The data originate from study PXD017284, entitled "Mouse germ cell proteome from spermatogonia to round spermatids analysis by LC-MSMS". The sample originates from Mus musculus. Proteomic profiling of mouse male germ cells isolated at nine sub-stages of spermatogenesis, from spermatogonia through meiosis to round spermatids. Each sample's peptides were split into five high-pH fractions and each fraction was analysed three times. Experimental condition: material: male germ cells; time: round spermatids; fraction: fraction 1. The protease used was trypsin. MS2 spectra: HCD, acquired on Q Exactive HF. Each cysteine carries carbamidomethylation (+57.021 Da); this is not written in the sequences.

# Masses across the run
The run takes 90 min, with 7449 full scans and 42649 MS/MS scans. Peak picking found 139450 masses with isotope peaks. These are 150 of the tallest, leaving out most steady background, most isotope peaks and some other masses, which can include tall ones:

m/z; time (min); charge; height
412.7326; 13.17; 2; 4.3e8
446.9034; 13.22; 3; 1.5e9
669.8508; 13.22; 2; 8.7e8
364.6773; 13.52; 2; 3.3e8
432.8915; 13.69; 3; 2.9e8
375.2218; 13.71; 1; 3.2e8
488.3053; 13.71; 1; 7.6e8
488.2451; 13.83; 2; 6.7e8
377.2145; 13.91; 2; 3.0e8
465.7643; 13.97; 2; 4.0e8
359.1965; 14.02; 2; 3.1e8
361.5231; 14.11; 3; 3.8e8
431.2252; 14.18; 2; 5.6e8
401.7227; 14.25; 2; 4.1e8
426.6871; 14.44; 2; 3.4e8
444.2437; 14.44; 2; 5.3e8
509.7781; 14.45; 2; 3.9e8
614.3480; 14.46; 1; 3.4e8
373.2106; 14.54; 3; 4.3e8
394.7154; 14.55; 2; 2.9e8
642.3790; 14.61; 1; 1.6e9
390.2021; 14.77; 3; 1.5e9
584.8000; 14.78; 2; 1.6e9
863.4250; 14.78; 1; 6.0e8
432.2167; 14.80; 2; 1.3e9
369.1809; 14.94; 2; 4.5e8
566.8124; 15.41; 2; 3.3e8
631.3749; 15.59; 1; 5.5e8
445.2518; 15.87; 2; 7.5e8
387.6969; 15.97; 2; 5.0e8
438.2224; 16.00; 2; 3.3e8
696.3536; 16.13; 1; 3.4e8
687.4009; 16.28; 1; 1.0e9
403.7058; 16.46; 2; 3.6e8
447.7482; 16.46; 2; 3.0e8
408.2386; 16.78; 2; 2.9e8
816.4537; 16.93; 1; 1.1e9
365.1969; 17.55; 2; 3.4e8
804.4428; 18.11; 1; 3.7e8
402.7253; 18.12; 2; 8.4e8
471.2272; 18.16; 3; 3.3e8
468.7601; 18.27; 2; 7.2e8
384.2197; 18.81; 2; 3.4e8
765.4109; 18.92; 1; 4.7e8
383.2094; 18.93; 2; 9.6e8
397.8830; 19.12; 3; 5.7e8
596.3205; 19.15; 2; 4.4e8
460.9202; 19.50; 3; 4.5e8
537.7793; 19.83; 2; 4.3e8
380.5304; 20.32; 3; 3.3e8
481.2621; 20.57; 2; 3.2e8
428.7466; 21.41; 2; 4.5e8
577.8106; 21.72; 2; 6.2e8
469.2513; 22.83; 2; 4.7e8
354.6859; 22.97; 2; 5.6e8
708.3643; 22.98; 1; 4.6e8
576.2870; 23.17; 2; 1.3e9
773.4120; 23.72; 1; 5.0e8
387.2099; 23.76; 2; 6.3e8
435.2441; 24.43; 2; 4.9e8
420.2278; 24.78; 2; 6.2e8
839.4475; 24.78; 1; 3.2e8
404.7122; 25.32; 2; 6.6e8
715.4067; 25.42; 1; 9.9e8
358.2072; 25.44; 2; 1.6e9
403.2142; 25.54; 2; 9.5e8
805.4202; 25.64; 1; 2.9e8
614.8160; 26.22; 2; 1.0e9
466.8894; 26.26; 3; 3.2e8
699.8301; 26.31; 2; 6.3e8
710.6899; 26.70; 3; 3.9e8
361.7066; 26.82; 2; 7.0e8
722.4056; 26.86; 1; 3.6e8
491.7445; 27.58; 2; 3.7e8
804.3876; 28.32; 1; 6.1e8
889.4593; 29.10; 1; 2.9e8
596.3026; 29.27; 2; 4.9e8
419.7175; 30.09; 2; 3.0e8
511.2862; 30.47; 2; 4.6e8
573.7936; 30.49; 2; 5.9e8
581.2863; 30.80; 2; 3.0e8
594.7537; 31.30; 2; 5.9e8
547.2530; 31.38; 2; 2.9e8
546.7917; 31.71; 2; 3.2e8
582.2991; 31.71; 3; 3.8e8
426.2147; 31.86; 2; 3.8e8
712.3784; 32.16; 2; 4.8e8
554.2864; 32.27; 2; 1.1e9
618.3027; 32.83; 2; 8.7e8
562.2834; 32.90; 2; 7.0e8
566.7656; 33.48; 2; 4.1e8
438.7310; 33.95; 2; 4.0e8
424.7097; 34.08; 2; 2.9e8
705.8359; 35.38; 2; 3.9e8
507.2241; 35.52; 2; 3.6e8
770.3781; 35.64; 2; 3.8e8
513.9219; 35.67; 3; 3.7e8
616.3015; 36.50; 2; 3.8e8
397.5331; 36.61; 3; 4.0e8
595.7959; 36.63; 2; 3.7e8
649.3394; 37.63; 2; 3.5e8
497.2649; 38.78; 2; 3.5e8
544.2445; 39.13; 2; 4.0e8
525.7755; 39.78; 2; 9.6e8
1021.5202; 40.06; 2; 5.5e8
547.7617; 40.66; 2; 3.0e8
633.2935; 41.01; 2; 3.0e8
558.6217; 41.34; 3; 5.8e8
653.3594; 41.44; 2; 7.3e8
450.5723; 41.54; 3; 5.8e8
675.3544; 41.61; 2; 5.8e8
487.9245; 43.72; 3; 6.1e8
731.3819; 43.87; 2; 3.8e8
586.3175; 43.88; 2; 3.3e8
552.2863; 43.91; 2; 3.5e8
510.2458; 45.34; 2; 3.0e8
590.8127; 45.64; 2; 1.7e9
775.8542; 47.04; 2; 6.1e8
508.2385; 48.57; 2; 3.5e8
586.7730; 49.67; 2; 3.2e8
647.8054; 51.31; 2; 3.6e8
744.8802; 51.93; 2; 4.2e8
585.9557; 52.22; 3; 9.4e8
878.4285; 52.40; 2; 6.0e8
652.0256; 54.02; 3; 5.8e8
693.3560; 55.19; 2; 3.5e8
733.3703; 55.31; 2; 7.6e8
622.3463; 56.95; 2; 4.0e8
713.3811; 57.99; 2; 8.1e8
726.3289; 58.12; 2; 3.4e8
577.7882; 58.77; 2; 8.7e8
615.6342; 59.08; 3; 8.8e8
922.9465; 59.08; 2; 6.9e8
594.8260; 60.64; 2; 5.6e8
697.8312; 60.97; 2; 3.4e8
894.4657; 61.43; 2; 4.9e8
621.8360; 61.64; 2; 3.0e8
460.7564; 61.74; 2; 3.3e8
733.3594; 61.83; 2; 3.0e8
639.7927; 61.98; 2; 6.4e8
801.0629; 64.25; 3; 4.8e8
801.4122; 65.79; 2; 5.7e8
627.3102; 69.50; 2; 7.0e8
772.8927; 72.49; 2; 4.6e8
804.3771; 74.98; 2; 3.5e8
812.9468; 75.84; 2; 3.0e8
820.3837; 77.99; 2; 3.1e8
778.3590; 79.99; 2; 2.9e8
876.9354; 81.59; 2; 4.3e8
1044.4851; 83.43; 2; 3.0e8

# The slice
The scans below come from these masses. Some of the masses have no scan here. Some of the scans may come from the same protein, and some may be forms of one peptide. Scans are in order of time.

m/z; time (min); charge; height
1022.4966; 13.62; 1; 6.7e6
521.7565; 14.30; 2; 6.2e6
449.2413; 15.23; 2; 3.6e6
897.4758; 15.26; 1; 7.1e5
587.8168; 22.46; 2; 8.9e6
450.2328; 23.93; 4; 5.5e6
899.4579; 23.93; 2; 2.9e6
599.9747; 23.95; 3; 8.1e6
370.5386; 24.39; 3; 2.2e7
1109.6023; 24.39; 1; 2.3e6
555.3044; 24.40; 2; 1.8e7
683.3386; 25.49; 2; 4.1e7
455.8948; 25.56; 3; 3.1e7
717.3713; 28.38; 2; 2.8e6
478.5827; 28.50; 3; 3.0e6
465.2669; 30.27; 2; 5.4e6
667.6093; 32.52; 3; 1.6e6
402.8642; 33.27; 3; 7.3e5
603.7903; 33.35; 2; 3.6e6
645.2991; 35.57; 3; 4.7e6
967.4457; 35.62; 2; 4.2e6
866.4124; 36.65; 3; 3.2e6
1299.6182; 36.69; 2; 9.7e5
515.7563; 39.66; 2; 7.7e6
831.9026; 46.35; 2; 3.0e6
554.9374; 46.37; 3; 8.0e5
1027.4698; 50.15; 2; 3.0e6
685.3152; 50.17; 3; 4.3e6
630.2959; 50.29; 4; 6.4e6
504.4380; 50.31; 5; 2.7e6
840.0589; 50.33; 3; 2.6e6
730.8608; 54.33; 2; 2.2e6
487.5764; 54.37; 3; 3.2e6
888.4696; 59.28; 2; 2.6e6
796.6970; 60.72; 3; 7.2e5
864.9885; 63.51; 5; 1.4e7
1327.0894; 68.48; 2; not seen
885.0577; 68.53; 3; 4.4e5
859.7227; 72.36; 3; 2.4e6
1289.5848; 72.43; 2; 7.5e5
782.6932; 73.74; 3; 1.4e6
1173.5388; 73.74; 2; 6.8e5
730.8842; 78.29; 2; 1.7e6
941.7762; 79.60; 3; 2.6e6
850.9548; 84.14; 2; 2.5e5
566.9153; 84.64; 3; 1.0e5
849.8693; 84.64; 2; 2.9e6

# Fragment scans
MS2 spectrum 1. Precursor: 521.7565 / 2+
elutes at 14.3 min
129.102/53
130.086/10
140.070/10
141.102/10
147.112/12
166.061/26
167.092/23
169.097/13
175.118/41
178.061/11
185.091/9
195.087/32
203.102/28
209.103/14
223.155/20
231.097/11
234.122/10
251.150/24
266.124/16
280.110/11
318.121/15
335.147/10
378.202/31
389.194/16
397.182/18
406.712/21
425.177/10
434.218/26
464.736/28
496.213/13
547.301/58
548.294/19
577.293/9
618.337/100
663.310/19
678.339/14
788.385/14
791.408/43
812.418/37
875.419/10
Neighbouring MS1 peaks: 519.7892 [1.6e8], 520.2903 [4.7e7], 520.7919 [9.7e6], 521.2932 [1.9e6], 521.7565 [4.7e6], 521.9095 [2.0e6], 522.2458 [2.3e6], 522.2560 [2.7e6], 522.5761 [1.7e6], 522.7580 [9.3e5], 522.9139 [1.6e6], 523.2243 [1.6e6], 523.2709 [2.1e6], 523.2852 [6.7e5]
Peptide call: TEGHAIVCR (confidence 99%)
Source protein: Tudor domain-containing protein 5 (Tdrd5, Q5VCS6)
Fragment ions: 175.118 is y1, 335.147 is y2, 434.218 is y3, 547.301 is y4, 618.337 is y5, 378.202 is y6^2+, 812.418 is y7, 406.712 is y7^2+, 231.097 is b2, 425.177 is b4, 496.213 is b5, 318.121 is y2-NH3, 203.102 is a2, 397.182 is a4, 167.092 is internal GH-CO, 195.087 is internal GH, 209.103 is internal HA, 266.124 is internal GHA

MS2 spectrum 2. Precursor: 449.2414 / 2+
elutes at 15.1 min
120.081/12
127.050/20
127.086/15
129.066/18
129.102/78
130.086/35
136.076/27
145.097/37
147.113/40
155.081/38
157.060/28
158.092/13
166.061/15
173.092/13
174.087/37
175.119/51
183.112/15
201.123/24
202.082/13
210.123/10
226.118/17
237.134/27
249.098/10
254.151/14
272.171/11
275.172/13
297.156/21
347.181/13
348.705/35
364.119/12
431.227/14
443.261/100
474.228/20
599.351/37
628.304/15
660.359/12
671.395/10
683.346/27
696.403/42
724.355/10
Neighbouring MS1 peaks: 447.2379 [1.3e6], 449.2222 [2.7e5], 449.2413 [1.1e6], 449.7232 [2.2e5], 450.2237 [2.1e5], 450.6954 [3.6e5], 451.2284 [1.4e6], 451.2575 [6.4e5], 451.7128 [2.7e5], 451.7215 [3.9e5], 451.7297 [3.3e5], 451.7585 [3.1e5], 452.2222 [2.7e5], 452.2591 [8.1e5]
Peptide call: NSPGVPAGAK (confidence 99%)
Source protein: Golgin subfamily A member 2 (Golga2, Q921M4)
Fragment ions: 147.113 is y1, 275.172 is y3, 443.261 is y5, 599.351 is y7, 696.403 is y8, 348.705 is y8^2+, 202.082 is b2, 129.102 is y1-H2O, 130.086 is y1-NH3, 201.123 is y2-NH3, 174.087 is a2, 226.118 is internal PAG, 254.151 is internal PGV, 297.156 is internal PAGA

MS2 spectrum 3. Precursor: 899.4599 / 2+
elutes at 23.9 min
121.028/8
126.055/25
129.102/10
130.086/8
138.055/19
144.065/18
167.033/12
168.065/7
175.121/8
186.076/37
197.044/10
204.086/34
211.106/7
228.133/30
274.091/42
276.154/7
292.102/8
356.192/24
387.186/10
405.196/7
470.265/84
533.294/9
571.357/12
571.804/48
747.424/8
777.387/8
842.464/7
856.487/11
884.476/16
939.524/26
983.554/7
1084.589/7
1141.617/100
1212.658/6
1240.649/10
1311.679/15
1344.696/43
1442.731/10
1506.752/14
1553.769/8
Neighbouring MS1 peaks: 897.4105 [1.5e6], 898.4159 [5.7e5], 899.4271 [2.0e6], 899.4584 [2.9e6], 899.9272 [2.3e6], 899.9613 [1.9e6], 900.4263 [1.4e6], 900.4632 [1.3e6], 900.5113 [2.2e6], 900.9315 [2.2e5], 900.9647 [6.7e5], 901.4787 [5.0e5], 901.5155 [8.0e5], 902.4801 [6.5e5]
Peptide call: VQQMAEQVHTLKEEK (confidence 99%)
Source protein: Golgin subfamily A member 2 (Golga2, Q921M4)
Fragment ions: 276.154 is y2, 405.196 is y3, 533.294 is y4, 747.424 is y6, 884.476 is y7, 983.554 is y8, 1240.649 is y10, 1311.679 is y11, 1442.731 is y12, 228.133 is b2, 356.192 is b3, 129.102 is y1-H2O, 130.086 is y1-NH3, 387.186 is y3-H2O, 1553.769 is y13-NH3, 777.387 is y13-NH3^2+, 211.106 is b2-NH3

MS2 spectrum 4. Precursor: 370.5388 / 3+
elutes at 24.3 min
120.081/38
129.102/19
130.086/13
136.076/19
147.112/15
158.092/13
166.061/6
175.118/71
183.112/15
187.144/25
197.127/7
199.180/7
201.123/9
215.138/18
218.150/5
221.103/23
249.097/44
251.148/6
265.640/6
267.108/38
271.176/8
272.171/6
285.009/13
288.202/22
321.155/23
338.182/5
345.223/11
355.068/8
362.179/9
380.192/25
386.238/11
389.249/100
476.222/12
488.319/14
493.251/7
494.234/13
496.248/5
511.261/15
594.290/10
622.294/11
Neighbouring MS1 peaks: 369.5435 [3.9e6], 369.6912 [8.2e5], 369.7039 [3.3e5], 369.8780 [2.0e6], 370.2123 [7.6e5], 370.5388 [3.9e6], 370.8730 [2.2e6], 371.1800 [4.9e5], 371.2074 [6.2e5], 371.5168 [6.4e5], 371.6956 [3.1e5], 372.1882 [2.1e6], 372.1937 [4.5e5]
Peptide call: EHLNQVTLR (confidence 99%)
Source protein: Tetratricopeptide repeat protein 12 (Ttc12, Q8BW49)
Fragment ions: 175.118 is y1, 288.202 is y2, 389.249 is y3, 488.319 is y4, 267.108 is b2, 380.192 is b3, 494.234 is b4, 622.294 is b5, 158.092 is y1-NH3, 271.176 is y2-NH3, 249.097 is b2-H2O, 362.179 is b3-H2O, 476.222 is b4-H2O, 183.112 is internal VT-H2O, 187.144 is internal TL-CO, 197.127 is internal TL-H2O, 201.123 is internal VT, 215.138 is internal TL, 251.148 is internal HL, 493.251 is internal HLNQ

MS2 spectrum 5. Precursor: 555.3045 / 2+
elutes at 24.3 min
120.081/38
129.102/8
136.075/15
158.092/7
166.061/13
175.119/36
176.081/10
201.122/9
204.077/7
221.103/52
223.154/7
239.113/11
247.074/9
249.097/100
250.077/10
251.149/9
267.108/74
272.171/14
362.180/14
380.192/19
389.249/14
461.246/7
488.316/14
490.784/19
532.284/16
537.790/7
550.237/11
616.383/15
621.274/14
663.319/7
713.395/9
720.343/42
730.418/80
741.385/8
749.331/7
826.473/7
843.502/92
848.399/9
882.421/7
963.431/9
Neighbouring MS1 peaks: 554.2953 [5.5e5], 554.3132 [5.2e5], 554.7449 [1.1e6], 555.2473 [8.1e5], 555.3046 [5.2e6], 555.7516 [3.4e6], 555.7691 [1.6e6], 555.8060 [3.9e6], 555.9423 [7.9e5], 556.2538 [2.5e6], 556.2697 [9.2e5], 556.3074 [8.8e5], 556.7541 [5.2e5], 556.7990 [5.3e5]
The same neutral mass as scan 4, in a different charge state and at about the same time. Shared peaks include that scan's b2, b3, y1, y3 and y4.
Peptide call: EHLNQVTLR (confidence 99%)
Source protein: Tetratricopeptide repeat protein 12 (Ttc12, Q8BW49)
Fragment ions: 175.119 is y1, 389.249 is y3, 488.316 is y4, 730.418 is y6, 843.502 is y7, 490.784 is y8^2+, 267.108 is b2, 380.192 is b3, 158.092 is y1-NH3, 713.395 is y6-NH3, 826.473 is y7-NH3, 249.097 is b2-H2O, 362.180 is b3-H2O, 239.113 is a2, 201.122 is internal VT, 223.154 is internal HL-CO, 251.149 is internal HL

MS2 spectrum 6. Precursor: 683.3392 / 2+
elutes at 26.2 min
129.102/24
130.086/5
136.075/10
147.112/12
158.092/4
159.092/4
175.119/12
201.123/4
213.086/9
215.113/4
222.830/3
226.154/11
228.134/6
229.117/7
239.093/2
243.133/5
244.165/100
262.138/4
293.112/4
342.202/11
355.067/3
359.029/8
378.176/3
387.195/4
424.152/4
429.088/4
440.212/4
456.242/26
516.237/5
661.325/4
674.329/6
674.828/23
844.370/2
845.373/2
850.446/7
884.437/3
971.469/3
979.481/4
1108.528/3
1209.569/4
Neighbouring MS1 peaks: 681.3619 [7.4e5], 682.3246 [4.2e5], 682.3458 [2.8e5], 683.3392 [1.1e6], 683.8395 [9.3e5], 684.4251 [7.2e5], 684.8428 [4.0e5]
Peptide call: RTEEGPTLSYGR (confidence 99%)
Source protein: Matrin-3 (Matr3, Q8K310)
Fragment ions: 175.119 is y1, 850.446 is y8, 979.481 is y9, 1108.528 is y10, 1209.569 is y11, 387.195 is b3, 516.237 is b4, 884.437 is b8, 971.469 is b9, 158.092 is y1-NH3, 215.113 is y2-NH3, 378.176 is y3-NH3, 674.329 is precursor-H2O^2+, 674.828 is precursor-NH3^2+, 136.075 is Y immonium

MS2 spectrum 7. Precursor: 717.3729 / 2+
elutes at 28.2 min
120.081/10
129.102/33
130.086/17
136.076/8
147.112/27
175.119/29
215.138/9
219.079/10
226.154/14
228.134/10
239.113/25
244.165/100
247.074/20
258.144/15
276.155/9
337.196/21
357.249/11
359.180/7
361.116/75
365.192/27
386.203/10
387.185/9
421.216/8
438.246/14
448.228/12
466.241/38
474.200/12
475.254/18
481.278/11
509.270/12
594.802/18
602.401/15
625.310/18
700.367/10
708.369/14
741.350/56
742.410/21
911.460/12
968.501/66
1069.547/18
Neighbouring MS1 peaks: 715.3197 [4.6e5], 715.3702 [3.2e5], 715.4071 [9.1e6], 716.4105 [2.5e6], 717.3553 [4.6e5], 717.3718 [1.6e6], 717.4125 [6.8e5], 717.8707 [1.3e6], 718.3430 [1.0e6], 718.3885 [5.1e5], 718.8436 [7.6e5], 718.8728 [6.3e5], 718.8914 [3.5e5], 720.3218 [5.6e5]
Peptide call: GGIHTPEGPIAQEK (confidence 99%)
Source protein: Tudor domain-containing protein 5 (Tdrd5, Q5VCS6)
Fragment ions: 147.112 is y1, 276.155 is y2, 475.254 is y4, 742.410 is y7, 968.501 is y9, 1069.547 is y10, 228.134 is b3, 365.192 is b4, 466.241 is b5, 129.102 is y1-H2O, 130.086 is y1-NH3, 258.144 is y2-H2O, 386.203 is y3-H2O, 387.185 is y3-NH3, 594.802 is y11-H2O^2+, 448.228 is b5-H2O, 337.196 is a4, 438.246 is a5, 708.369 is precursor-H2O^2+

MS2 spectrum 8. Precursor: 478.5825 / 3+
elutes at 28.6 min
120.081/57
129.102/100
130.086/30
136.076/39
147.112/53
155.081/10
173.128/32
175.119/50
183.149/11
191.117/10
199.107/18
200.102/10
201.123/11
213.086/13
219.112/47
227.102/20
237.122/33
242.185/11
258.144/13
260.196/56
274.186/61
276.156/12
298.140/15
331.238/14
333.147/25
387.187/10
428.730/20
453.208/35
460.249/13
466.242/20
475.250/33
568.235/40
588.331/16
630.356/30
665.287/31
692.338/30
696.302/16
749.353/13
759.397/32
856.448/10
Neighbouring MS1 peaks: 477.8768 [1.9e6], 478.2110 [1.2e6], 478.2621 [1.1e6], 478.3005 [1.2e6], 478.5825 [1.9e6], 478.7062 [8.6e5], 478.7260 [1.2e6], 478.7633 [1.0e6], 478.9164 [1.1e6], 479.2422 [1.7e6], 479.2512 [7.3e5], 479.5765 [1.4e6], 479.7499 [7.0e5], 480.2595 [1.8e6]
The same neutral mass as scan 7, in a different charge state and at about the same time. The peaks in common include that scan's b5, y1, y2 and y4.
Peptide call: GGIHTPEGPIAQEK (confidence 99%)
Source protein: Tudor domain-containing protein 5 (Tdrd5, Q5VCS6)
Fragment ions: 147.112 is y1, 276.156 is y2, 475.250 is y4, 588.331 is y5, 466.242 is b5, 692.338 is b7, 749.353 is b8, 129.102 is y1-H2O, 130.086 is y1-NH3, 258.144 is y2-H2O, 387.187 is y3-NH3

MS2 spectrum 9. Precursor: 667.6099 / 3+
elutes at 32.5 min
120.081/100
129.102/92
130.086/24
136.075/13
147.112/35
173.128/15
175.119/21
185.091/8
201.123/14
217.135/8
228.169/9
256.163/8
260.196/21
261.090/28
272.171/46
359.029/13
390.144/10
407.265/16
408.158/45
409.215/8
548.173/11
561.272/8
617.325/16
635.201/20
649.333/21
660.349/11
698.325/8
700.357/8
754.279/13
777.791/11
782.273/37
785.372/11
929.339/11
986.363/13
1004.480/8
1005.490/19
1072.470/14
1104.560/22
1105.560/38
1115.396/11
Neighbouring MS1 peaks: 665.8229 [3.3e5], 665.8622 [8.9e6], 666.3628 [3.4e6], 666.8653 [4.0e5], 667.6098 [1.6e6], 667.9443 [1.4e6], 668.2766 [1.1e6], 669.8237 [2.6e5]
Peptide call: not identified

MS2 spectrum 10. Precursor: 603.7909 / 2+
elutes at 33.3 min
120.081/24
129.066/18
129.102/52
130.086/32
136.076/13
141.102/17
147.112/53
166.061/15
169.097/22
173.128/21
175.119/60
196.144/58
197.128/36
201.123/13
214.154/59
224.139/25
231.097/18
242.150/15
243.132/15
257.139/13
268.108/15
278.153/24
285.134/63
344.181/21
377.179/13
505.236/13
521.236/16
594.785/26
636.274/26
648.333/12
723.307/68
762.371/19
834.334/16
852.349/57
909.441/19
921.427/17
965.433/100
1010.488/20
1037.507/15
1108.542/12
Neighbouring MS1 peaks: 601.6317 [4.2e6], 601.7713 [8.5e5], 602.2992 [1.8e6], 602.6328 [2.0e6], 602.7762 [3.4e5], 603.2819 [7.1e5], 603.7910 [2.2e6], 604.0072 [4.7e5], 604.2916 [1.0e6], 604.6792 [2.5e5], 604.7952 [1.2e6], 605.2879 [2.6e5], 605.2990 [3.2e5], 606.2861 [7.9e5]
Peptide call: QILESMQSDR (confidence 99%)
Source protein: Golgin subfamily A member 2 (Golga2, Q921M4)
Fragment ions: 175.119 is y1, 377.179 is y3, 505.236 is y4, 636.274 is y5, 723.307 is y6, 852.349 is y7, 965.433 is y8, 242.150 is b2, 834.334 is y7-H2O, 224.139 is b2-H2O, 214.154 is a2, 594.785 is precursor-H2O^2+, 243.132 is internal LE

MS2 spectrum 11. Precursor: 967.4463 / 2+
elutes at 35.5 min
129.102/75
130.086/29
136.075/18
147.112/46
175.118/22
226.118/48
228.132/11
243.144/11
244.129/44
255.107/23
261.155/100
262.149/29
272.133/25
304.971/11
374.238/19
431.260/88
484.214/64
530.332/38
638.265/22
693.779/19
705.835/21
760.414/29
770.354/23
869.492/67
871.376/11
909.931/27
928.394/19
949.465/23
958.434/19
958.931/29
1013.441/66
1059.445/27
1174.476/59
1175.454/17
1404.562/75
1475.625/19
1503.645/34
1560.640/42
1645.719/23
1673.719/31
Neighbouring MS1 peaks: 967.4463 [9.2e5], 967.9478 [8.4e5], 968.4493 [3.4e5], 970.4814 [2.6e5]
Peptide call: DRPDATNTGMDTEVGLNK (confidence 99%)
Source protein: Telomeric repeat-binding factor 1 (Terf1, P70371)
Fragment ions: 147.112 is y1, 261.155 is y2, 374.238 is y3, 431.260 is y4, 530.332 is y5, 760.414 is y7, 909.931 is y17^2+, 272.133 is b2, 484.214 is b4, 770.354 is b7, 871.376 is b8, 928.394 is b9, 1059.445 is b10, 1174.476 is b11, 638.265 is b12^2+, 1404.562 is b13, 1503.645 is b14, 1560.640 is b15, 1673.719 is b16, 129.102 is y1-H2O, 130.086 is y1-NH3, 243.144 is y2-H2O, 244.129 is y2-NH3, 1645.719 is y16-NH3, 255.107 is b2-NH3, 693.779 is b13-H2O^2+, 958.434 is precursor-H2O^2+, 958.931 is precursor-NH3^2+, 228.132 is internal LN

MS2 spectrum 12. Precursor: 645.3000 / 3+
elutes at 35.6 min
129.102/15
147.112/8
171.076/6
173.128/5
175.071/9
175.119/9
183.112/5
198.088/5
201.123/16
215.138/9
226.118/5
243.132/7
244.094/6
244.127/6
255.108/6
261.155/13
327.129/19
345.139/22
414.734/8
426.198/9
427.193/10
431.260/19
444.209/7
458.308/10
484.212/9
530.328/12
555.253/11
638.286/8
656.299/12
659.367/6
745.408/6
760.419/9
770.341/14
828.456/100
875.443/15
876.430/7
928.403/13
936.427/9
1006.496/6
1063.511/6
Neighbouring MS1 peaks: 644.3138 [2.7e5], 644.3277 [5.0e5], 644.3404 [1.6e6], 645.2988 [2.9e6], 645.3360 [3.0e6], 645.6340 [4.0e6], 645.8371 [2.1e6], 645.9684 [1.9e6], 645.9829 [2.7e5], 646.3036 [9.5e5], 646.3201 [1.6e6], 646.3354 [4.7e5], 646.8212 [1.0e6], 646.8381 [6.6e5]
The same neutral mass as scan 11, at another charge and at about the same time. The peaks in common include scan 11's b4, b7, b9, y1, y2, y4, y5 and y7.
Peptide call: DRPDATNTGMDTEVGLNK (confidence 99%)
Source protein: Telomeric repeat-binding factor 1 (Terf1, P70371)
Fragment ions: 147.112 is y1, 261.155 is y2, 431.260 is y4, 530.328 is y5, 659.367 is y6, 760.419 is y7, 875.443 is y8, 1006.496 is y9, 1063.511 is y10, 484.212 is b4, 555.253 is b5, 656.299 is b6, 770.341 is b7, 928.403 is b9, 129.102 is y1-H2O, 244.127 is y2-NH3, 255.108 is b2-NH3, 638.286 is b6-H2O, 427.193 is b8-H2O^2+

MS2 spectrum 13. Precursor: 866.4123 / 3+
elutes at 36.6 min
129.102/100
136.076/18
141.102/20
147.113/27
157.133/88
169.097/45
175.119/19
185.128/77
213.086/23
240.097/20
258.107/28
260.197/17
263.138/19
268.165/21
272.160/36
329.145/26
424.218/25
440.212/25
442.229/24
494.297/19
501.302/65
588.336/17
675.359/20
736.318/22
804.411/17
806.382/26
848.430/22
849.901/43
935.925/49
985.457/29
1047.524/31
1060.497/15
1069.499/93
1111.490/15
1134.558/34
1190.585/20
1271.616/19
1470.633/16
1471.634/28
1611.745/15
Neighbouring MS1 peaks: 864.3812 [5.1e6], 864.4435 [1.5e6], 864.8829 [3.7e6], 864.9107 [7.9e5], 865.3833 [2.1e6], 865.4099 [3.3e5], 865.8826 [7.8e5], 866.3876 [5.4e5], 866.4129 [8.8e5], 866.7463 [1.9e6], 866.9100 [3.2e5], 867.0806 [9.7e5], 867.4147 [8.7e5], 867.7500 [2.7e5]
Peptide call: ALSSTPAVGDSPENHSGSVESSPGSLK (confidence 99%)
Source protein: Tudor domain-containing protein 5 (Tdrd5, Q5VCS6)
Fragment ions: 147.113 is y1, 260.197 is y2, 501.302 is y5, 588.336 is y6, 675.359 is y7, 804.411 is y8, 1047.524 is y11, 1134.558 is y12, 1271.616 is y13, 1611.745 is y16, 806.382 is y16^2+, 849.901 is y17^2+, 935.925 is y19^2+, 985.457 is y20^2+, 1069.499 is y22^2+, 185.128 is b2, 272.160 is b3, 129.102 is y1-H2O, 1060.497 is y22-H2O^2+, 442.229 is b5-H2O, 157.133 is a2, 141.102 is internal PA-CO, 169.097 is internal PA, 268.165 is internal PAV, 329.145 is internal SSPG, 440.212 is internal PAVGD

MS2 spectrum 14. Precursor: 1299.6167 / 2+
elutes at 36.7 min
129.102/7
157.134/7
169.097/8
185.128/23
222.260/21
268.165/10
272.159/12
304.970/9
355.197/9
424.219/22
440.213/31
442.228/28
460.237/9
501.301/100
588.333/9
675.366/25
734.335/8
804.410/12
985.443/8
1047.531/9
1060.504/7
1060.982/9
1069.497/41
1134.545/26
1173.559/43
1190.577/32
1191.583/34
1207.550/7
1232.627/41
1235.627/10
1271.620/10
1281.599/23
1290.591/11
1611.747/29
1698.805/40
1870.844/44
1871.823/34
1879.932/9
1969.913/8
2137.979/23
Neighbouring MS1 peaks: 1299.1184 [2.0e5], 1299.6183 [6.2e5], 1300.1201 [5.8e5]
Peptide call: ALSSTPAVGDSPENHSGSVESSPGSLK selected as M+1 (confidence 99%)
Source protein: Tudor domain-containing protein 5 (Tdrd5, Q5VCS6)
Fragment ions: 501.301 is y5, 588.333 is y6, 675.366 is y7, 804.410 is y8, 1047.531 is y11, 1134.545 is y12, 1271.620 is y13, 1611.747 is y16, 1698.805 is y17, 1870.844 is y19, 1969.913 is y20, 985.443 is y20^2+, 2137.979 is y22, 1069.497 is y22^2+, 185.128 is b2, 272.159 is b3, 460.237 is b5, 129.102 is y1-H2O, 1060.504 is y22-H2O^2+, 1060.982 is y22-NH3^2+, 442.228 is b5-H2O, 157.134 is a2, 1290.591 is precursor-NH3^2+, 169.097 is internal PA, 268.165 is internal PAV, 355.197 is internal PGSL, 440.213 is internal PAVGD

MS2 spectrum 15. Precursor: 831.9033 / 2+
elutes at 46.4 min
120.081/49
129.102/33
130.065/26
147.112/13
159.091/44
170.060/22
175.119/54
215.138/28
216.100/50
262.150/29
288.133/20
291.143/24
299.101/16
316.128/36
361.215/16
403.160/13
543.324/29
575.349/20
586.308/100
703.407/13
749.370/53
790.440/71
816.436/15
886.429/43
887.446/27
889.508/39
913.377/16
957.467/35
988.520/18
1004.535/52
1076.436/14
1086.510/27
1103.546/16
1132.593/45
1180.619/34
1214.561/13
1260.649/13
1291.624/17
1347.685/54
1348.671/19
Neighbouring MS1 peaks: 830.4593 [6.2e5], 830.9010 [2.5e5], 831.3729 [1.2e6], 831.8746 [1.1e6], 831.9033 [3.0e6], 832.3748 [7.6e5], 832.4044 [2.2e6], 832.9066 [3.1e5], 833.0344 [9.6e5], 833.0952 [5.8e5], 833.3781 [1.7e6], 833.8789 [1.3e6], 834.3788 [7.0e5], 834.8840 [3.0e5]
Peptide call: WESQQDVSQTLVSR (confidence 99%)
Source protein: Kinesin family member 13B (Kif13b, A0A286YCV9)
Fragment ions: 175.119 is y1, 262.150 is y2, 361.215 is y3, 575.349 is y5, 703.407 is y6, 790.440 is y7, 889.508 is y8, 1004.535 is y9, 1132.593 is y10, 1260.649 is y11, 1347.685 is y12, 316.128 is b2, 403.160 is b3, 288.133 is a2, 215.138 is internal TL, 159.091 is W immonium

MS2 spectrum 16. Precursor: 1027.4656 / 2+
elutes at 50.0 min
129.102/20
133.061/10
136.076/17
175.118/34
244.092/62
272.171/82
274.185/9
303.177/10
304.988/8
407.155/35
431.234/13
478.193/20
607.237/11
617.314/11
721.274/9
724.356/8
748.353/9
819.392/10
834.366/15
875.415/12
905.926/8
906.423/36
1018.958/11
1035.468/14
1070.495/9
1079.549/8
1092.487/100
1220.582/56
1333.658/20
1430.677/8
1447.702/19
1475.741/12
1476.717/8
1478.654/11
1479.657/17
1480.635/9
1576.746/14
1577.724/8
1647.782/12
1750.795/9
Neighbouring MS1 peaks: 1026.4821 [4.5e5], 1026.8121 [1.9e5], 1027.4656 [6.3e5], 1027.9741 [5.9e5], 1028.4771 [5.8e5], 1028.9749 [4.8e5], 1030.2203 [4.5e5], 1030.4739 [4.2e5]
Peptide call: DQYAENLKGESAMWQQR (confidence 99%)
Source protein: Golgin subfamily A member 2 (Golga2, Q921M4)
Fragment ions: 175.118 is y1, 303.177 is y2, 431.234 is y3, 617.314 is y4, 748.353 is y5, 819.392 is y6, 906.423 is y7, 1035.468 is y8, 1092.487 is y9, 1220.582 is y10, 1333.658 is y11, 1447.702 is y12, 724.356 is y12^2+, 1576.746 is y13, 1647.782 is y14, 905.926 is y15^2+, 244.092 is b2, 407.155 is b3, 478.193 is b4, 607.237 is b5, 721.274 is b6, 834.366 is b7, 1430.677 is y12-NH3, 1018.958 is precursor-NH3^2+, 136.076 is Y immonium

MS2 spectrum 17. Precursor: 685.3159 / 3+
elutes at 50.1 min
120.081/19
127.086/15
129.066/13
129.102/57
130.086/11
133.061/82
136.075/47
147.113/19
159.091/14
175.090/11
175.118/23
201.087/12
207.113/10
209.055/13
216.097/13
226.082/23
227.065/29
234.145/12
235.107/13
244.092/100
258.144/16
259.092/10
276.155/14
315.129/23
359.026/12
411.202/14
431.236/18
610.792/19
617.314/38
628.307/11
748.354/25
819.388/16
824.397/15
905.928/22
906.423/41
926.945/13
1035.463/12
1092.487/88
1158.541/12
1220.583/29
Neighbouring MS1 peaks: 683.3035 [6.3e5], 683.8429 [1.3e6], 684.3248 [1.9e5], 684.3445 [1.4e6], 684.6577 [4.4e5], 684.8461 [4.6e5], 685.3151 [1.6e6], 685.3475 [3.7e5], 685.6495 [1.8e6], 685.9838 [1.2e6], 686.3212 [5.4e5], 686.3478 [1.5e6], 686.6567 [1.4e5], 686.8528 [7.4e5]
The same neutral mass as scan 16, in a different charge state and at about the same time. Recurring here: that scan's y4, y5, y6, y7, y8, y9, y10 and y15^2+.
Peptide call: DQYAENLKGESAMWQQR (confidence 99%)
Source protein: Golgin subfamily A member 2 (Golga2, Q921M4)
Fragment ions: 175.118 is y1, 431.236 is y3, 617.314 is y4, 748.354 is y5, 819.388 is y6, 906.423 is y7, 1035.463 is y8, 1092.487 is y9, 1220.583 is y10, 610.792 is y10^2+, 824.397 is y14^2+, 905.928 is y15^2+, 244.092 is b2, 226.082 is b2-H2O, 227.065 is b2-NH3, 216.097 is a2, 201.087 is internal AE, 207.113 is internal YA-CO, 235.107 is internal YA, 315.129 is internal AEN, 136.075 is Y immonium, 159.091 is W immonium

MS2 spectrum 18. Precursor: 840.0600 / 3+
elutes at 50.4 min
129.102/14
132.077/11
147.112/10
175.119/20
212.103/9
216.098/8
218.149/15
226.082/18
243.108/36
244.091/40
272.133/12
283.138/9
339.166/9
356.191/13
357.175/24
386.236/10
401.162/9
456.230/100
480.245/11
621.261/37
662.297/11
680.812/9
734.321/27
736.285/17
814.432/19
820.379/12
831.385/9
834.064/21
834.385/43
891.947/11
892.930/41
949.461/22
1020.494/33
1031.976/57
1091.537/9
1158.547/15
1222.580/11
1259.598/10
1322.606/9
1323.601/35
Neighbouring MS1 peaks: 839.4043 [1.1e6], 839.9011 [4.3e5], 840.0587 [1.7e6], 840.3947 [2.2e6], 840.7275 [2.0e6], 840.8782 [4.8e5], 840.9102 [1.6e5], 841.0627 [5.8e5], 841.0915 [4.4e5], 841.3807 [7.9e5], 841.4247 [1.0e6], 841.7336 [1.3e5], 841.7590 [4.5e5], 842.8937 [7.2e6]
Peptide call: RDSFDDRGPSLNPVLDYDHGSR (confidence 90%)
Source protein: Matrin-3 (Matr3, Q8K310)
Fragment ions: 175.119 is y1, 456.230 is y4, 734.321 is y6, 1158.547 is y10, 891.947 is y16^2+, 949.461 is y17^2+, 272.133 is b2, 621.261 is b5, 736.285 is b6, 680.812 is b12^2+, 892.930 is b16^2+, 1031.976 is b18^2+, 834.064 is precursor-H2O^3+, 834.385 is precursor-NH3^3+, 212.103 is internal NP

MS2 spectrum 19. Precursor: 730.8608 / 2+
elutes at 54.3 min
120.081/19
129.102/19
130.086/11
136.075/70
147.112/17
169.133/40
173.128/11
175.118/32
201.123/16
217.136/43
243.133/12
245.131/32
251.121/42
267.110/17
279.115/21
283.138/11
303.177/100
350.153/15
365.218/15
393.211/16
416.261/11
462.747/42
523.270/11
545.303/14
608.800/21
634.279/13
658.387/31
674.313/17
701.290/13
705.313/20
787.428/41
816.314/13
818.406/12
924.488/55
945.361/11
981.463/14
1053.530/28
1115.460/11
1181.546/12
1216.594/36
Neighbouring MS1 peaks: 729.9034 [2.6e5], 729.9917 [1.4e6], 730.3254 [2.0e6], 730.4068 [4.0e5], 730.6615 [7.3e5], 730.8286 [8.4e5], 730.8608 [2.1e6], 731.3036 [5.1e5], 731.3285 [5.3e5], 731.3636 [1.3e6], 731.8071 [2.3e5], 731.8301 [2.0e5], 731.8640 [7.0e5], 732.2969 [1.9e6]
Peptide call: LMYEHELEQLR (confidence 99%)
Source protein: Kinesin family member 13B (Kif13b, A0A286YCV9)
Fragment ions: 175.118 is y1, 416.261 is y3, 545.303 is y4, 658.387 is y5, 787.428 is y6, 924.488 is y7, 462.747 is y7^2+, 1053.530 is y8, 1216.594 is y9, 608.800 is y9^2+, 245.131 is b2, 217.136 is a2, 243.133 is internal EL, 267.110 is internal EH, 136.075 is Y immonium
Likely co-fragmented peptide: QPAIMPGQSYGLEDGSCSYK (3+, m/z 729.99): 147.112 is y1, 701.290 is y6, 816.314 is y7, 945.361 is y8, 1115.460 is y10

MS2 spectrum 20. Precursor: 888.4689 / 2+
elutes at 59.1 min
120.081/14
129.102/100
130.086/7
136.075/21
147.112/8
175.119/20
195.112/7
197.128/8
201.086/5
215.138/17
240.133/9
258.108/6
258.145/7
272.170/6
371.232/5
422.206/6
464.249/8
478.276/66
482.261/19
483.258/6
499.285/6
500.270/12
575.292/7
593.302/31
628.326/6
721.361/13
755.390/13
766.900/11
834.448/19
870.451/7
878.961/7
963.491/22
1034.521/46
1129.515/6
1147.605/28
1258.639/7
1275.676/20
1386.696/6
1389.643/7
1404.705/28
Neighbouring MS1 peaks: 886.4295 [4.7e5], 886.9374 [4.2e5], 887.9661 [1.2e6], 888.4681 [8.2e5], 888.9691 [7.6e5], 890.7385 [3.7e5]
Peptide call: ELKEQLAELQN[Deamidated]GFVR selected as M+1 (confidence 60%)
Source protein: Golgin subfamily A member 2 (Golga2, Q921M4), if the peptide is right
Fragment ions: 175.119 is y1, 478.276 is y4, 593.302 is y5, 721.361 is y6, 834.448 is y7, 963.491 is y8, 1034.521 is y9, 1147.605 is y10, 1275.676 is y11, 1404.705 is y12, 766.900 is y13^2+, 371.232 is b3, 500.270 is b4, 628.326 is b5, 1258.639 is y11-NH3, 1386.696 is y12-H2O, 482.261 is b4-H2O, 215.138 is a2, 878.961 is precursor-H2O^2+, 201.086 is internal AE, 240.133 is internal KE-H2O, 258.108 is internal EQ, 258.145 is internal KE, 499.285 is internal LKEQ, 120.081 is F immonium

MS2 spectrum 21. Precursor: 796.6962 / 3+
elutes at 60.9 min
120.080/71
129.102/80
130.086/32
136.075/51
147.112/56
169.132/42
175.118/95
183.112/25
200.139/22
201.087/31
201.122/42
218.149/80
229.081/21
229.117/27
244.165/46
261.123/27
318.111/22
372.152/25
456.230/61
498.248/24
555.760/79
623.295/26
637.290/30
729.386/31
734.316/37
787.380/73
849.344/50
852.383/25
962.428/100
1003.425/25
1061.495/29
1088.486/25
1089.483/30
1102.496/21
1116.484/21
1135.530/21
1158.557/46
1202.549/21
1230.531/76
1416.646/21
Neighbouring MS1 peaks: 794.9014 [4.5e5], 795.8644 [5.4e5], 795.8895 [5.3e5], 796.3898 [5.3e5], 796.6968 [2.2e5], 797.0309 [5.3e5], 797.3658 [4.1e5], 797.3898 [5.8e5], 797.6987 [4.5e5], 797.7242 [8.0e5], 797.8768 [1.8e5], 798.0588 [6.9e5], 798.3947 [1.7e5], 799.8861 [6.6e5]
Against scan 18, the neutral mass is about 130.09 Da lighter. Shared peaks include that scan's y1, y4, y6 and y10.
Peptide call: [Delta:H(2)C(2)]-DSFDDRGPSLNPVLDYDHGSR (confidence 75%)
Source protein: Matrin-3 (Matr3, Q8K310), if the peptide is right
Fragment ions: 175.118 is y1, 456.230 is y4, 734.316 is y6, 849.344 is y7, 962.428 is y8, 1061.495 is y9, 1158.557 is y10, 229.081 is b2, 1116.484 is b10, 1230.531 is b11, 201.087 is a2, 183.112 is internal SL-H2O, 201.122 is internal SL, 229.117 is internal LD, 120.080 is F immonium, 136.075 is Y immonium

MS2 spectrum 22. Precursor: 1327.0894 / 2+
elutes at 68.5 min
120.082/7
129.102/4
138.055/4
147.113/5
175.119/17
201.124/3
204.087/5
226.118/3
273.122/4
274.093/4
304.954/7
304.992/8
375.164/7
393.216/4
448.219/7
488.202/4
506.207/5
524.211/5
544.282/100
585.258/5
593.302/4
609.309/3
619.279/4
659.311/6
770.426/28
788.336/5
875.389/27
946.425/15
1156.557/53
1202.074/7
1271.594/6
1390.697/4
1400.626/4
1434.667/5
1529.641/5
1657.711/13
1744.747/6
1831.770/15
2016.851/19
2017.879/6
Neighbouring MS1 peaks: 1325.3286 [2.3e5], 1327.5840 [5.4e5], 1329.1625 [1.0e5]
Peptide call: SFTGMLGGASSGAEEDPLASEDPSNAR (confidence 99%)
Source protein: Kinesin family member 13B (Kif13b, A0A286YCV9)
Fragment ions: 175.119 is y1, 544.282 is y5, 659.311 is y6, 875.389 is y8, 946.425 is y9, 1156.557 is y11, 1271.594 is y12, 1400.626 is y13, 1529.641 is y14, 1657.711 is y16, 1744.747 is y17, 1831.770 is y18, 2016.851 is y21, 524.211 is b5, 375.164 is b4-H2O, 506.207 is b5-H2O, 619.279 is b6-H2O, 120.082 is F immonium

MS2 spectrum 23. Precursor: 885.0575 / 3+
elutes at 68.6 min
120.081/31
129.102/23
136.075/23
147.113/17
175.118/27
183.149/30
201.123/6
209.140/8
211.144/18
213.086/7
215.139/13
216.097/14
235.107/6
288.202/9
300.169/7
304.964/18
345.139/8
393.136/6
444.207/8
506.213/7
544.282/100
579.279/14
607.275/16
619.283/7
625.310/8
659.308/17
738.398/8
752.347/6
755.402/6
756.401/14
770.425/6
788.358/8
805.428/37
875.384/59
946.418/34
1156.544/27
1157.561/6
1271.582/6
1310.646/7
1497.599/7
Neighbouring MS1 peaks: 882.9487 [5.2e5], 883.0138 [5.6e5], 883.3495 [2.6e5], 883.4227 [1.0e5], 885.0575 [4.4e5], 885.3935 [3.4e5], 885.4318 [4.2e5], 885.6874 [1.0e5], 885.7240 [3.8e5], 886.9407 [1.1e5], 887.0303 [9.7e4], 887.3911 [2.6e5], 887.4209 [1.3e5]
Same neutral mass as scan 22, at another charge and at about the same time. The peaks in common include that scan's y1, y5, y6, y8, y9 and y12.
Peptide call: SFTGMLGGASSGAEEDPLASEDPSNAR (confidence 90%)
Source protein: Kinesin family member 13B (Kif13b, A0A286YCV9)
Fragment ions: 175.118 is y1, 544.282 is y5, 659.308 is y6, 788.358 is y7, 875.384 is y8, 946.418 is y9, 1271.582 is y12, 235.107 is b2, 1497.599 is b16, 619.283 is b6-H2O, 183.149 is internal PL-CO, 211.144 is internal PL, 213.086 is internal DP, 216.097 is internal GAS, 345.139 is internal SGAE, 120.081 is F immonium

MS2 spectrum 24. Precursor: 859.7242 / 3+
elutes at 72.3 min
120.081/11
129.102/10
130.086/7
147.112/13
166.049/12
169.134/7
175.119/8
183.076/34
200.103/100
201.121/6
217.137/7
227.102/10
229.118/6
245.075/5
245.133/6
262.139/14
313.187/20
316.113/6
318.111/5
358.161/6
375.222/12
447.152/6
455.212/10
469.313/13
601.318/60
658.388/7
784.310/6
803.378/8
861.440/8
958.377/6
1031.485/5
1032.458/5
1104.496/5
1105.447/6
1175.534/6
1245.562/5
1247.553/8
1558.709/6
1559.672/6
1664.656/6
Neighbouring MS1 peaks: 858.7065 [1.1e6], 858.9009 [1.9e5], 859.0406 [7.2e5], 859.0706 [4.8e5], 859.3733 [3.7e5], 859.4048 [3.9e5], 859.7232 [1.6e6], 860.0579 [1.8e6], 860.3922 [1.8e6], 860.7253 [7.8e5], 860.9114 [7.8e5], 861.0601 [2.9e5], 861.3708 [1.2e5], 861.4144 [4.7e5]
Peptide call: AQIMADELFSSHTDLDSDPELDK (confidence 90%)
Source protein: Nuclear pore complex protein Nup133 (Nup133, Q8R0G9)
Fragment ions: 147.112 is y1, 262.139 is y2, 375.222 is y3, 601.318 is y5, 803.378 is y7, 1031.485 is y9, 1247.553 is y11, 200.103 is b2, 313.187 is b3, 129.102 is y1-H2O, 130.086 is y1-NH3, 183.076 is b2-NH3, 1175.534 is b11-H2O, 201.121 is internal DL-CO, 217.137 is internal IM-CO, 227.102 is internal PE, 229.118 is internal DL, 245.075 is internal DE, 245.133 is internal IM, 316.113 is internal ADE, 318.111 is internal MAD, 358.161 is internal DEL, 447.152 is internal MADE, 455.212 is internal DPEL, 120.081 is F immonium

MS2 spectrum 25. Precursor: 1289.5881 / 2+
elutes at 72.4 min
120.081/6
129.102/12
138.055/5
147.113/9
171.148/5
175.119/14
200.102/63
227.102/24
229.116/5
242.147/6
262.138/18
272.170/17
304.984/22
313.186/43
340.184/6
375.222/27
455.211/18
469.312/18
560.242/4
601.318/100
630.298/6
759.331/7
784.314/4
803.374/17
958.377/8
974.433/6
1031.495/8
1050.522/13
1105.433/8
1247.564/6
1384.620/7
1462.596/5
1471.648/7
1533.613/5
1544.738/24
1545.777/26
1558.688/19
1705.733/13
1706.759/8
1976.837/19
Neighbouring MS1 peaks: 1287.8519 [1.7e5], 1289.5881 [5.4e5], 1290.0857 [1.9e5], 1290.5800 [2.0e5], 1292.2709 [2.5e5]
Peptide call: AQIMADELFSSHTDLDSDPELDK selected as M+1 (confidence 99%)
Source protein: Nuclear pore complex protein Nup133 (Nup133, Q8R0G9)
Fragment ions: 147.113 is y1, 262.138 is y2, 375.222 is y3, 601.318 is y5, 803.374 is y7, 1031.495 is y9, 1247.564 is y11, 1384.620 is y12, 1471.648 is y13, 1558.688 is y14, 1705.733 is y15, 974.433 is y17^2+, 200.102 is b2, 313.186 is b3, 630.298 is b6, 759.331 is b7, 1976.837 is b18, 129.102 is y1-H2O, 227.102 is internal PE, 229.116 is internal DL, 242.147 is internal QI, 340.184 is internal PEL, 455.211 is internal DPEL, 120.081 is F immonium

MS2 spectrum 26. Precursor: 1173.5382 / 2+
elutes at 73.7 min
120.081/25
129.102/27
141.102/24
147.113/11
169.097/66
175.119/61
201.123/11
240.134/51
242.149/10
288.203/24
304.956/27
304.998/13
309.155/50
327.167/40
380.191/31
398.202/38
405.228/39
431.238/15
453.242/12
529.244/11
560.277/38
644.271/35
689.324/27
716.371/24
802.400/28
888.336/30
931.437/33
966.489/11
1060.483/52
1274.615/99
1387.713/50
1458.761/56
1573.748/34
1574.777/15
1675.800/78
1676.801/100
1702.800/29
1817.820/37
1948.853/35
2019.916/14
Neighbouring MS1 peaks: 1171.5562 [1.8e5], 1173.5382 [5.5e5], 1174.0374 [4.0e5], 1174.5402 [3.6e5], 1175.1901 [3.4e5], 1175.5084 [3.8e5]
Peptide call: PAASAMDEDALTLEELEEQQR (confidence 99%)
Source protein: Zinc finger CCHC domain-containing protein 8 (Zcchc8, Q9CYA6)
Fragment ions: 175.119 is y1, 431.238 is y3, 560.277 is y4, 689.324 is y5, 802.400 is y6, 931.437 is y7, 1060.483 is y8, 1274.615 is y10, 1387.713 is y11, 1458.761 is y12, 1573.748 is y13, 1702.800 is y14, 1817.820 is y15, 1948.853 is y16, 2019.916 is y17, 169.097 is b2, 240.134 is b3, 327.167 is b4, 398.202 is b5, 529.244 is b6, 644.271 is b7, 888.336 is b9, 309.155 is b4-H2O, 380.191 is b5-H2O, 141.102 is a2

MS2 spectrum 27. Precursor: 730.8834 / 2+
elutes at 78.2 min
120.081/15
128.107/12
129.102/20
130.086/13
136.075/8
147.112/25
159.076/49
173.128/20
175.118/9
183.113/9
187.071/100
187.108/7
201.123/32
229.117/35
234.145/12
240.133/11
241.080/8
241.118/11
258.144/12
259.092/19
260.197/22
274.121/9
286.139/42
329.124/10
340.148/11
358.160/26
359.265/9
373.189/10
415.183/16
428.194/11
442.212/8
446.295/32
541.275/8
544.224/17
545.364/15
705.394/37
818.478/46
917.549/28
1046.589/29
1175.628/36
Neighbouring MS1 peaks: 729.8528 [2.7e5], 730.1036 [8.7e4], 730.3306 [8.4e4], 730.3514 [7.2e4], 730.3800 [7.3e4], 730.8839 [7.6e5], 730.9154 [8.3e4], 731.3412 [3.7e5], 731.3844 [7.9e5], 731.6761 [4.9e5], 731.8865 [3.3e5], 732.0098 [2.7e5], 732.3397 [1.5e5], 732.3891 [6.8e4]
Peptide call: DAVEEVLCVSVLK (confidence 99%)
Source protein: Tetratricopeptide repeat protein 12 (Ttc12, Q8BW49)
Fragment ions: 147.112 is y1, 260.197 is y2, 359.265 is y3, 446.295 is y4, 545.364 is y5, 705.394 is y6, 818.478 is y7, 917.549 is y8, 1046.589 is y9, 1175.628 is y10, 187.071 is b2, 286.139 is b3, 415.183 is b4, 544.224 is b5, 129.102 is y1-H2O, 130.086 is y1-NH3, 159.076 is a2, 258.144 is a3, 187.108 is internal VS, 201.123 is internal VE-CO, 229.117 is internal VE, 241.080 is internal EE-H2O, 259.092 is internal EE, 274.121 is internal LC, 340.148 is internal VEE-H2O, 358.160 is internal VEE, 373.189 is internal VLC

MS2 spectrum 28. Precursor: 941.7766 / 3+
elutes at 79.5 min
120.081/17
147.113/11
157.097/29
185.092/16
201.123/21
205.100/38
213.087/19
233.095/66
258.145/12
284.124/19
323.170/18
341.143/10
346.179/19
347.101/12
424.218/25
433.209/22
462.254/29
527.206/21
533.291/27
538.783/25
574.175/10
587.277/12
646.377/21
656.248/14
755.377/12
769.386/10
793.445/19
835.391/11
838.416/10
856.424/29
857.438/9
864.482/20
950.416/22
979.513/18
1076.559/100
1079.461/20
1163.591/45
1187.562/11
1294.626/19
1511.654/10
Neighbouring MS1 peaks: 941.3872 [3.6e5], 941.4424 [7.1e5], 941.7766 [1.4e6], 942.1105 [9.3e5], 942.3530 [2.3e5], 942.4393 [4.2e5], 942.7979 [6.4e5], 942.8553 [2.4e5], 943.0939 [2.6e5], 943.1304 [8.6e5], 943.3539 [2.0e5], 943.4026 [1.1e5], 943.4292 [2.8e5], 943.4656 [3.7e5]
Peptide call: TMISPPQTPENADEM[Oxidation]SPDAFLASVEK selected as M+2 (confidence 80%); alternatively TMISPPQTP[Oxidation]ENADEMSPDAFLASVEK selected as M+2 (confidence 5%)
The fragments leave the site open.
Source protein: Tetratricopeptide repeat protein 12 (Ttc12, Q8BW49)
Fragment ions, assuming the first: 147.113 is y1, 462.254 is y4, 533.291 is y5, 646.377 is y6, 793.445 is y7, 864.482 is y8, 979.513 is y9, 1076.559 is y10, 538.783 is y10^2+, 1163.591 is y11, 233.095 is b2, 346.179 is b3, 433.209 is b4, 755.377 is b7, 856.424 is b8, 1511.654 is b14, 258.145 is y2-H2O, 838.416 is b8-H2O, 205.100 is a2, 157.097 is internal SP-CO, 185.092 is internal SP, 201.123 is internal IS, 213.087 is internal PD, 284.124 is internal PDA, 323.170 is internal PPQ, 341.143 is internal PEN, 424.218 is internal PPQT, 527.206 is internal PENAD, 656.248 is internal PENADE, 120.081 is F immonium

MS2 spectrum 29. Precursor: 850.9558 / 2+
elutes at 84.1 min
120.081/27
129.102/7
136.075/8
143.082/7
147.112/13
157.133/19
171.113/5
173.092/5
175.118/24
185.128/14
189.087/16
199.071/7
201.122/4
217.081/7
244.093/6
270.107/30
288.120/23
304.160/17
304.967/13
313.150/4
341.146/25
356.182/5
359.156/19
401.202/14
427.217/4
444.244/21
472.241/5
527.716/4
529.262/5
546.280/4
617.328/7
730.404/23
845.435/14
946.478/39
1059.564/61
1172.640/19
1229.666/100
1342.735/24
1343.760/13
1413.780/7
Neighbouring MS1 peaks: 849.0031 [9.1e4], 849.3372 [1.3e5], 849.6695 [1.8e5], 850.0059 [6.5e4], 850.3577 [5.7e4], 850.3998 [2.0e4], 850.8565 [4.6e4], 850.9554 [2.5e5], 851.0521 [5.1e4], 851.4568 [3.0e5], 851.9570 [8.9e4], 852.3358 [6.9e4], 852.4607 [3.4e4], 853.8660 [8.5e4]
Peptide call: AN[Deamidated]TAIGILTDLALEER (confidence 95%)
Source protein: Tetratricopeptide repeat protein 12 (Ttc12, Q8BW49)
Fragment ions: 175.118 is y1, 304.160 is y2, 546.280 is y4, 617.328 is y5, 730.404 is y6, 845.435 is y7, 946.478 is y8, 1059.564 is y9, 1172.640 is y10, 1229.666 is y11, 1342.735 is y12, 1413.780 is y13, 288.120 is b3, 359.156 is b4, 472.241 is b5, 529.262 is b6, 270.107 is b3-H2O, 341.146 is b4-H2O, 444.244 is a5, 157.133 is internal AI-CO, 171.113 is internal IG, 173.092 is internal TA, 185.128 is internal AI, 189.087 is internal N[Deamidated]T-CO, 199.071 is internal N[Deamidated]T-H2O, 217.081 is internal N[Deamidated]T, 401.202 is internal N[Deamidated]TAI

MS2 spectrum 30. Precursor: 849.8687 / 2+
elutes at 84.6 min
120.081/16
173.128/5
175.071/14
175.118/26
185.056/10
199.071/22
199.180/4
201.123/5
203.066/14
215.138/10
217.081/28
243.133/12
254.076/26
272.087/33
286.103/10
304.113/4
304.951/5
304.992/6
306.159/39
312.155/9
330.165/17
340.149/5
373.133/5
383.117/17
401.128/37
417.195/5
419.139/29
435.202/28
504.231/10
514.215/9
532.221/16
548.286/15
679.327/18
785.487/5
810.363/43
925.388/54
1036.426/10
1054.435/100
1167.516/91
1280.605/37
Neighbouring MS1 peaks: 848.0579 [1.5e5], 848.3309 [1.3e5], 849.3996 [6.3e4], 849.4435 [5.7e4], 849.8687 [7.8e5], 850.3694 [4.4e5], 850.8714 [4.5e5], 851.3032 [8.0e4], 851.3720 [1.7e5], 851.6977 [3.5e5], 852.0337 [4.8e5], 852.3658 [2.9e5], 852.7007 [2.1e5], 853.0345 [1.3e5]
Peptide call: DSSELLEDMMIEMR (confidence 99%)
Source protein: Tudor domain-containing protein 5 (Tdrd5, Q5VCS6)
Fragment ions: 175.118 is y1, 306.159 is y2, 435.202 is y3, 548.286 is y4, 679.327 is y5, 810.363 is y6, 925.388 is y7, 1054.435 is y8, 1167.516 is y9, 1280.605 is y10, 203.066 is b2, 419.139 is b4, 532.221 is b5, 417.195 is y3-H2O, 1036.426 is y8-H2O, 185.056 is b2-H2O, 272.087 is b3-H2O, 401.128 is b4-H2O, 514.215 is b5-H2O, 175.071 is a2, 504.231 is a5, 199.071 is internal SE-H2O, 215.138 is internal EL-CO, 217.081 is internal SE, 243.133 is internal EL, 286.103 is internal SSE-H2O, 304.113 is internal SSE, 312.155 is internal SEL-H2O, 330.165 is internal SEL

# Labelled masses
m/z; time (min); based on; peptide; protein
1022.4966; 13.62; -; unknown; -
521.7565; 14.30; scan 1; TEGHAIVCR; Tdrd5
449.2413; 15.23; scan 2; NSPGVPAGAK; Golga2
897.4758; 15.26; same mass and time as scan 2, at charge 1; NSPGVPAGAK; Golga2
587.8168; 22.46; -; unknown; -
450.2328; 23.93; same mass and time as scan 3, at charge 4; VQQMAEQVHTLKEEK; Golga2
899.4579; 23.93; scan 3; VQQMAEQVHTLKEEK; Golga2
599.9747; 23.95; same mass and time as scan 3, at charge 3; VQQMAEQVHTLKEEK; Golga2
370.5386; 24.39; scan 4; EHLNQVTLR; Ttc12
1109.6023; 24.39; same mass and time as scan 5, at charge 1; EHLNQVTLR; Ttc12
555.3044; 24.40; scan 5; EHLNQVTLR; Ttc12
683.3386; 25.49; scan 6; RTEEGPTLSYGR; Matr3
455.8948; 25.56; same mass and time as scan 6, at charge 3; RTEEGPTLSYGR; Matr3
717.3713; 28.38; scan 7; GGIHTPEGPIAQEK; Tdrd5
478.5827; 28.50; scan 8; GGIHTPEGPIAQEK; Tdrd5
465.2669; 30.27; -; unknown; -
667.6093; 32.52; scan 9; unknown; -
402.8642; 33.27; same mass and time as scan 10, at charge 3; QILESMQSDR; Golga2
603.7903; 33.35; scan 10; QILESMQSDR; Golga2
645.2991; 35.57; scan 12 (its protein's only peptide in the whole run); DRPDATNTGMDTEVGLNK; Terf1 (rests on one peptide)
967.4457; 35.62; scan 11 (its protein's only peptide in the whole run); DRPDATNTGMDTEVGLNK; Terf1 (rests on one peptide)
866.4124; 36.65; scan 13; ALSSTPAVGDSPENHSGSVESSPGSLK; Tdrd5
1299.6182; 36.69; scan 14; ALSSTPAVGDSPENHSGSVESSPGSLK selected as M+1; Tdrd5
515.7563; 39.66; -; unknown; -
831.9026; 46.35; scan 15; WESQQDVSQTLVSR; Kif13b
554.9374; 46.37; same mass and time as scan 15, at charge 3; WESQQDVSQTLVSR; Kif13b
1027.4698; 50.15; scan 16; DQYAENLKGESAMWQQR; Golga2
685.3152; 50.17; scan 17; DQYAENLKGESAMWQQR; Golga2
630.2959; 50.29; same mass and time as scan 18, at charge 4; RDSFDDRGPSLNPVLDYDHGSR; Matr3
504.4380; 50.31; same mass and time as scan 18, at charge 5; RDSFDDRGPSLNPVLDYDHGSR; Matr3
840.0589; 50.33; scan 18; RDSFDDRGPSLNPVLDYDHGSR; Matr3
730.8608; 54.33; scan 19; LMYEHELEQLR; Kif13b
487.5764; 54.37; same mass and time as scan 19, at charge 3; LMYEHELEQLR; Kif13b
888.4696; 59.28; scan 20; ELKEQLAELQN[Deamidated]GFVR selected as M+1 (uncertain); Golga2, if the peptide is right
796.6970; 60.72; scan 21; [Delta:H(2)C(2)]-DSFDDRGPSLNPVLDYDHGSR (uncertain); Matr3, if the peptide is right
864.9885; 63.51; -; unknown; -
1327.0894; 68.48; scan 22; SFTGMLGGASSGAEEDPLASEDPSNAR; Kif13b
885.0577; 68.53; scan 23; SFTGMLGGASSGAEEDPLASEDPSNAR; Kif13b
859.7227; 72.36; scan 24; AQIMADELFSSHTDLDSDPELDK; Nup133
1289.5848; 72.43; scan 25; AQIMADELFSSHTDLDSDPELDK selected as M+1; Nup133
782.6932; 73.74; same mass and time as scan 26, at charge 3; PAASAMDEDALTLEELEEQQR; Zcchc8
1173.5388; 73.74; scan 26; PAASAMDEDALTLEELEEQQR; Zcchc8
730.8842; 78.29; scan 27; DAVEEVLCVSVLK; Ttc12
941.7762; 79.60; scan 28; TMISPPQTPENADEM[Oxidation]SPDAFLASVEK selected as M+2 (site uncertain); Ttc12
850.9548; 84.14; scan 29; AN[Deamidated]TAIGILTDLALEER; Ttc12
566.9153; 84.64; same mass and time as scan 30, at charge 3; DSSELLEDMMIEMR; Tdrd5
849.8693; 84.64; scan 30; DSSELLEDMMIEMR; Tdrd5

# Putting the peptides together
- Scans 1, 7, 8, 13, 14 and 30: 4 peptides of Tudor domain-containing protein 5 (Tdrd5, Q5VCS6). These scans cover residues 502-515, 661-669, 860-873 and 933-959 of its 1040 residues.
- Scans 2, 3, 10, 16 and 17: 4 peptides of Golgin subfamily A member 2 (Golga2, Q921M4). These scans cover residues 36-45, 394-425 and 523-532 of its 999 residues. Scan 20 may belong here too.
- Scans 4, 5, 27, 28 and 29: 4 peptides of Tetratricopeptide repeat protein 12 (Ttc12, Q8BW49). These scans cover residues 64-89, 212-220, 306-318 and 400-415 of its 704 residues.
- Scans 6 and 18: 2 peptides of Matrin-3 (Matr3, Q8K310). These scans cover residues 149-160 and 186-207 of its 846 residues. Scan 21 may belong here too.
- Scans 15, 19, 22 and 23: 3 peptides of Kinesin family member 13B (Kif13b, A0A286YCV9). These scans cover residues 631-641, 1407-1420 and 1672-1698 of its 1847 residues.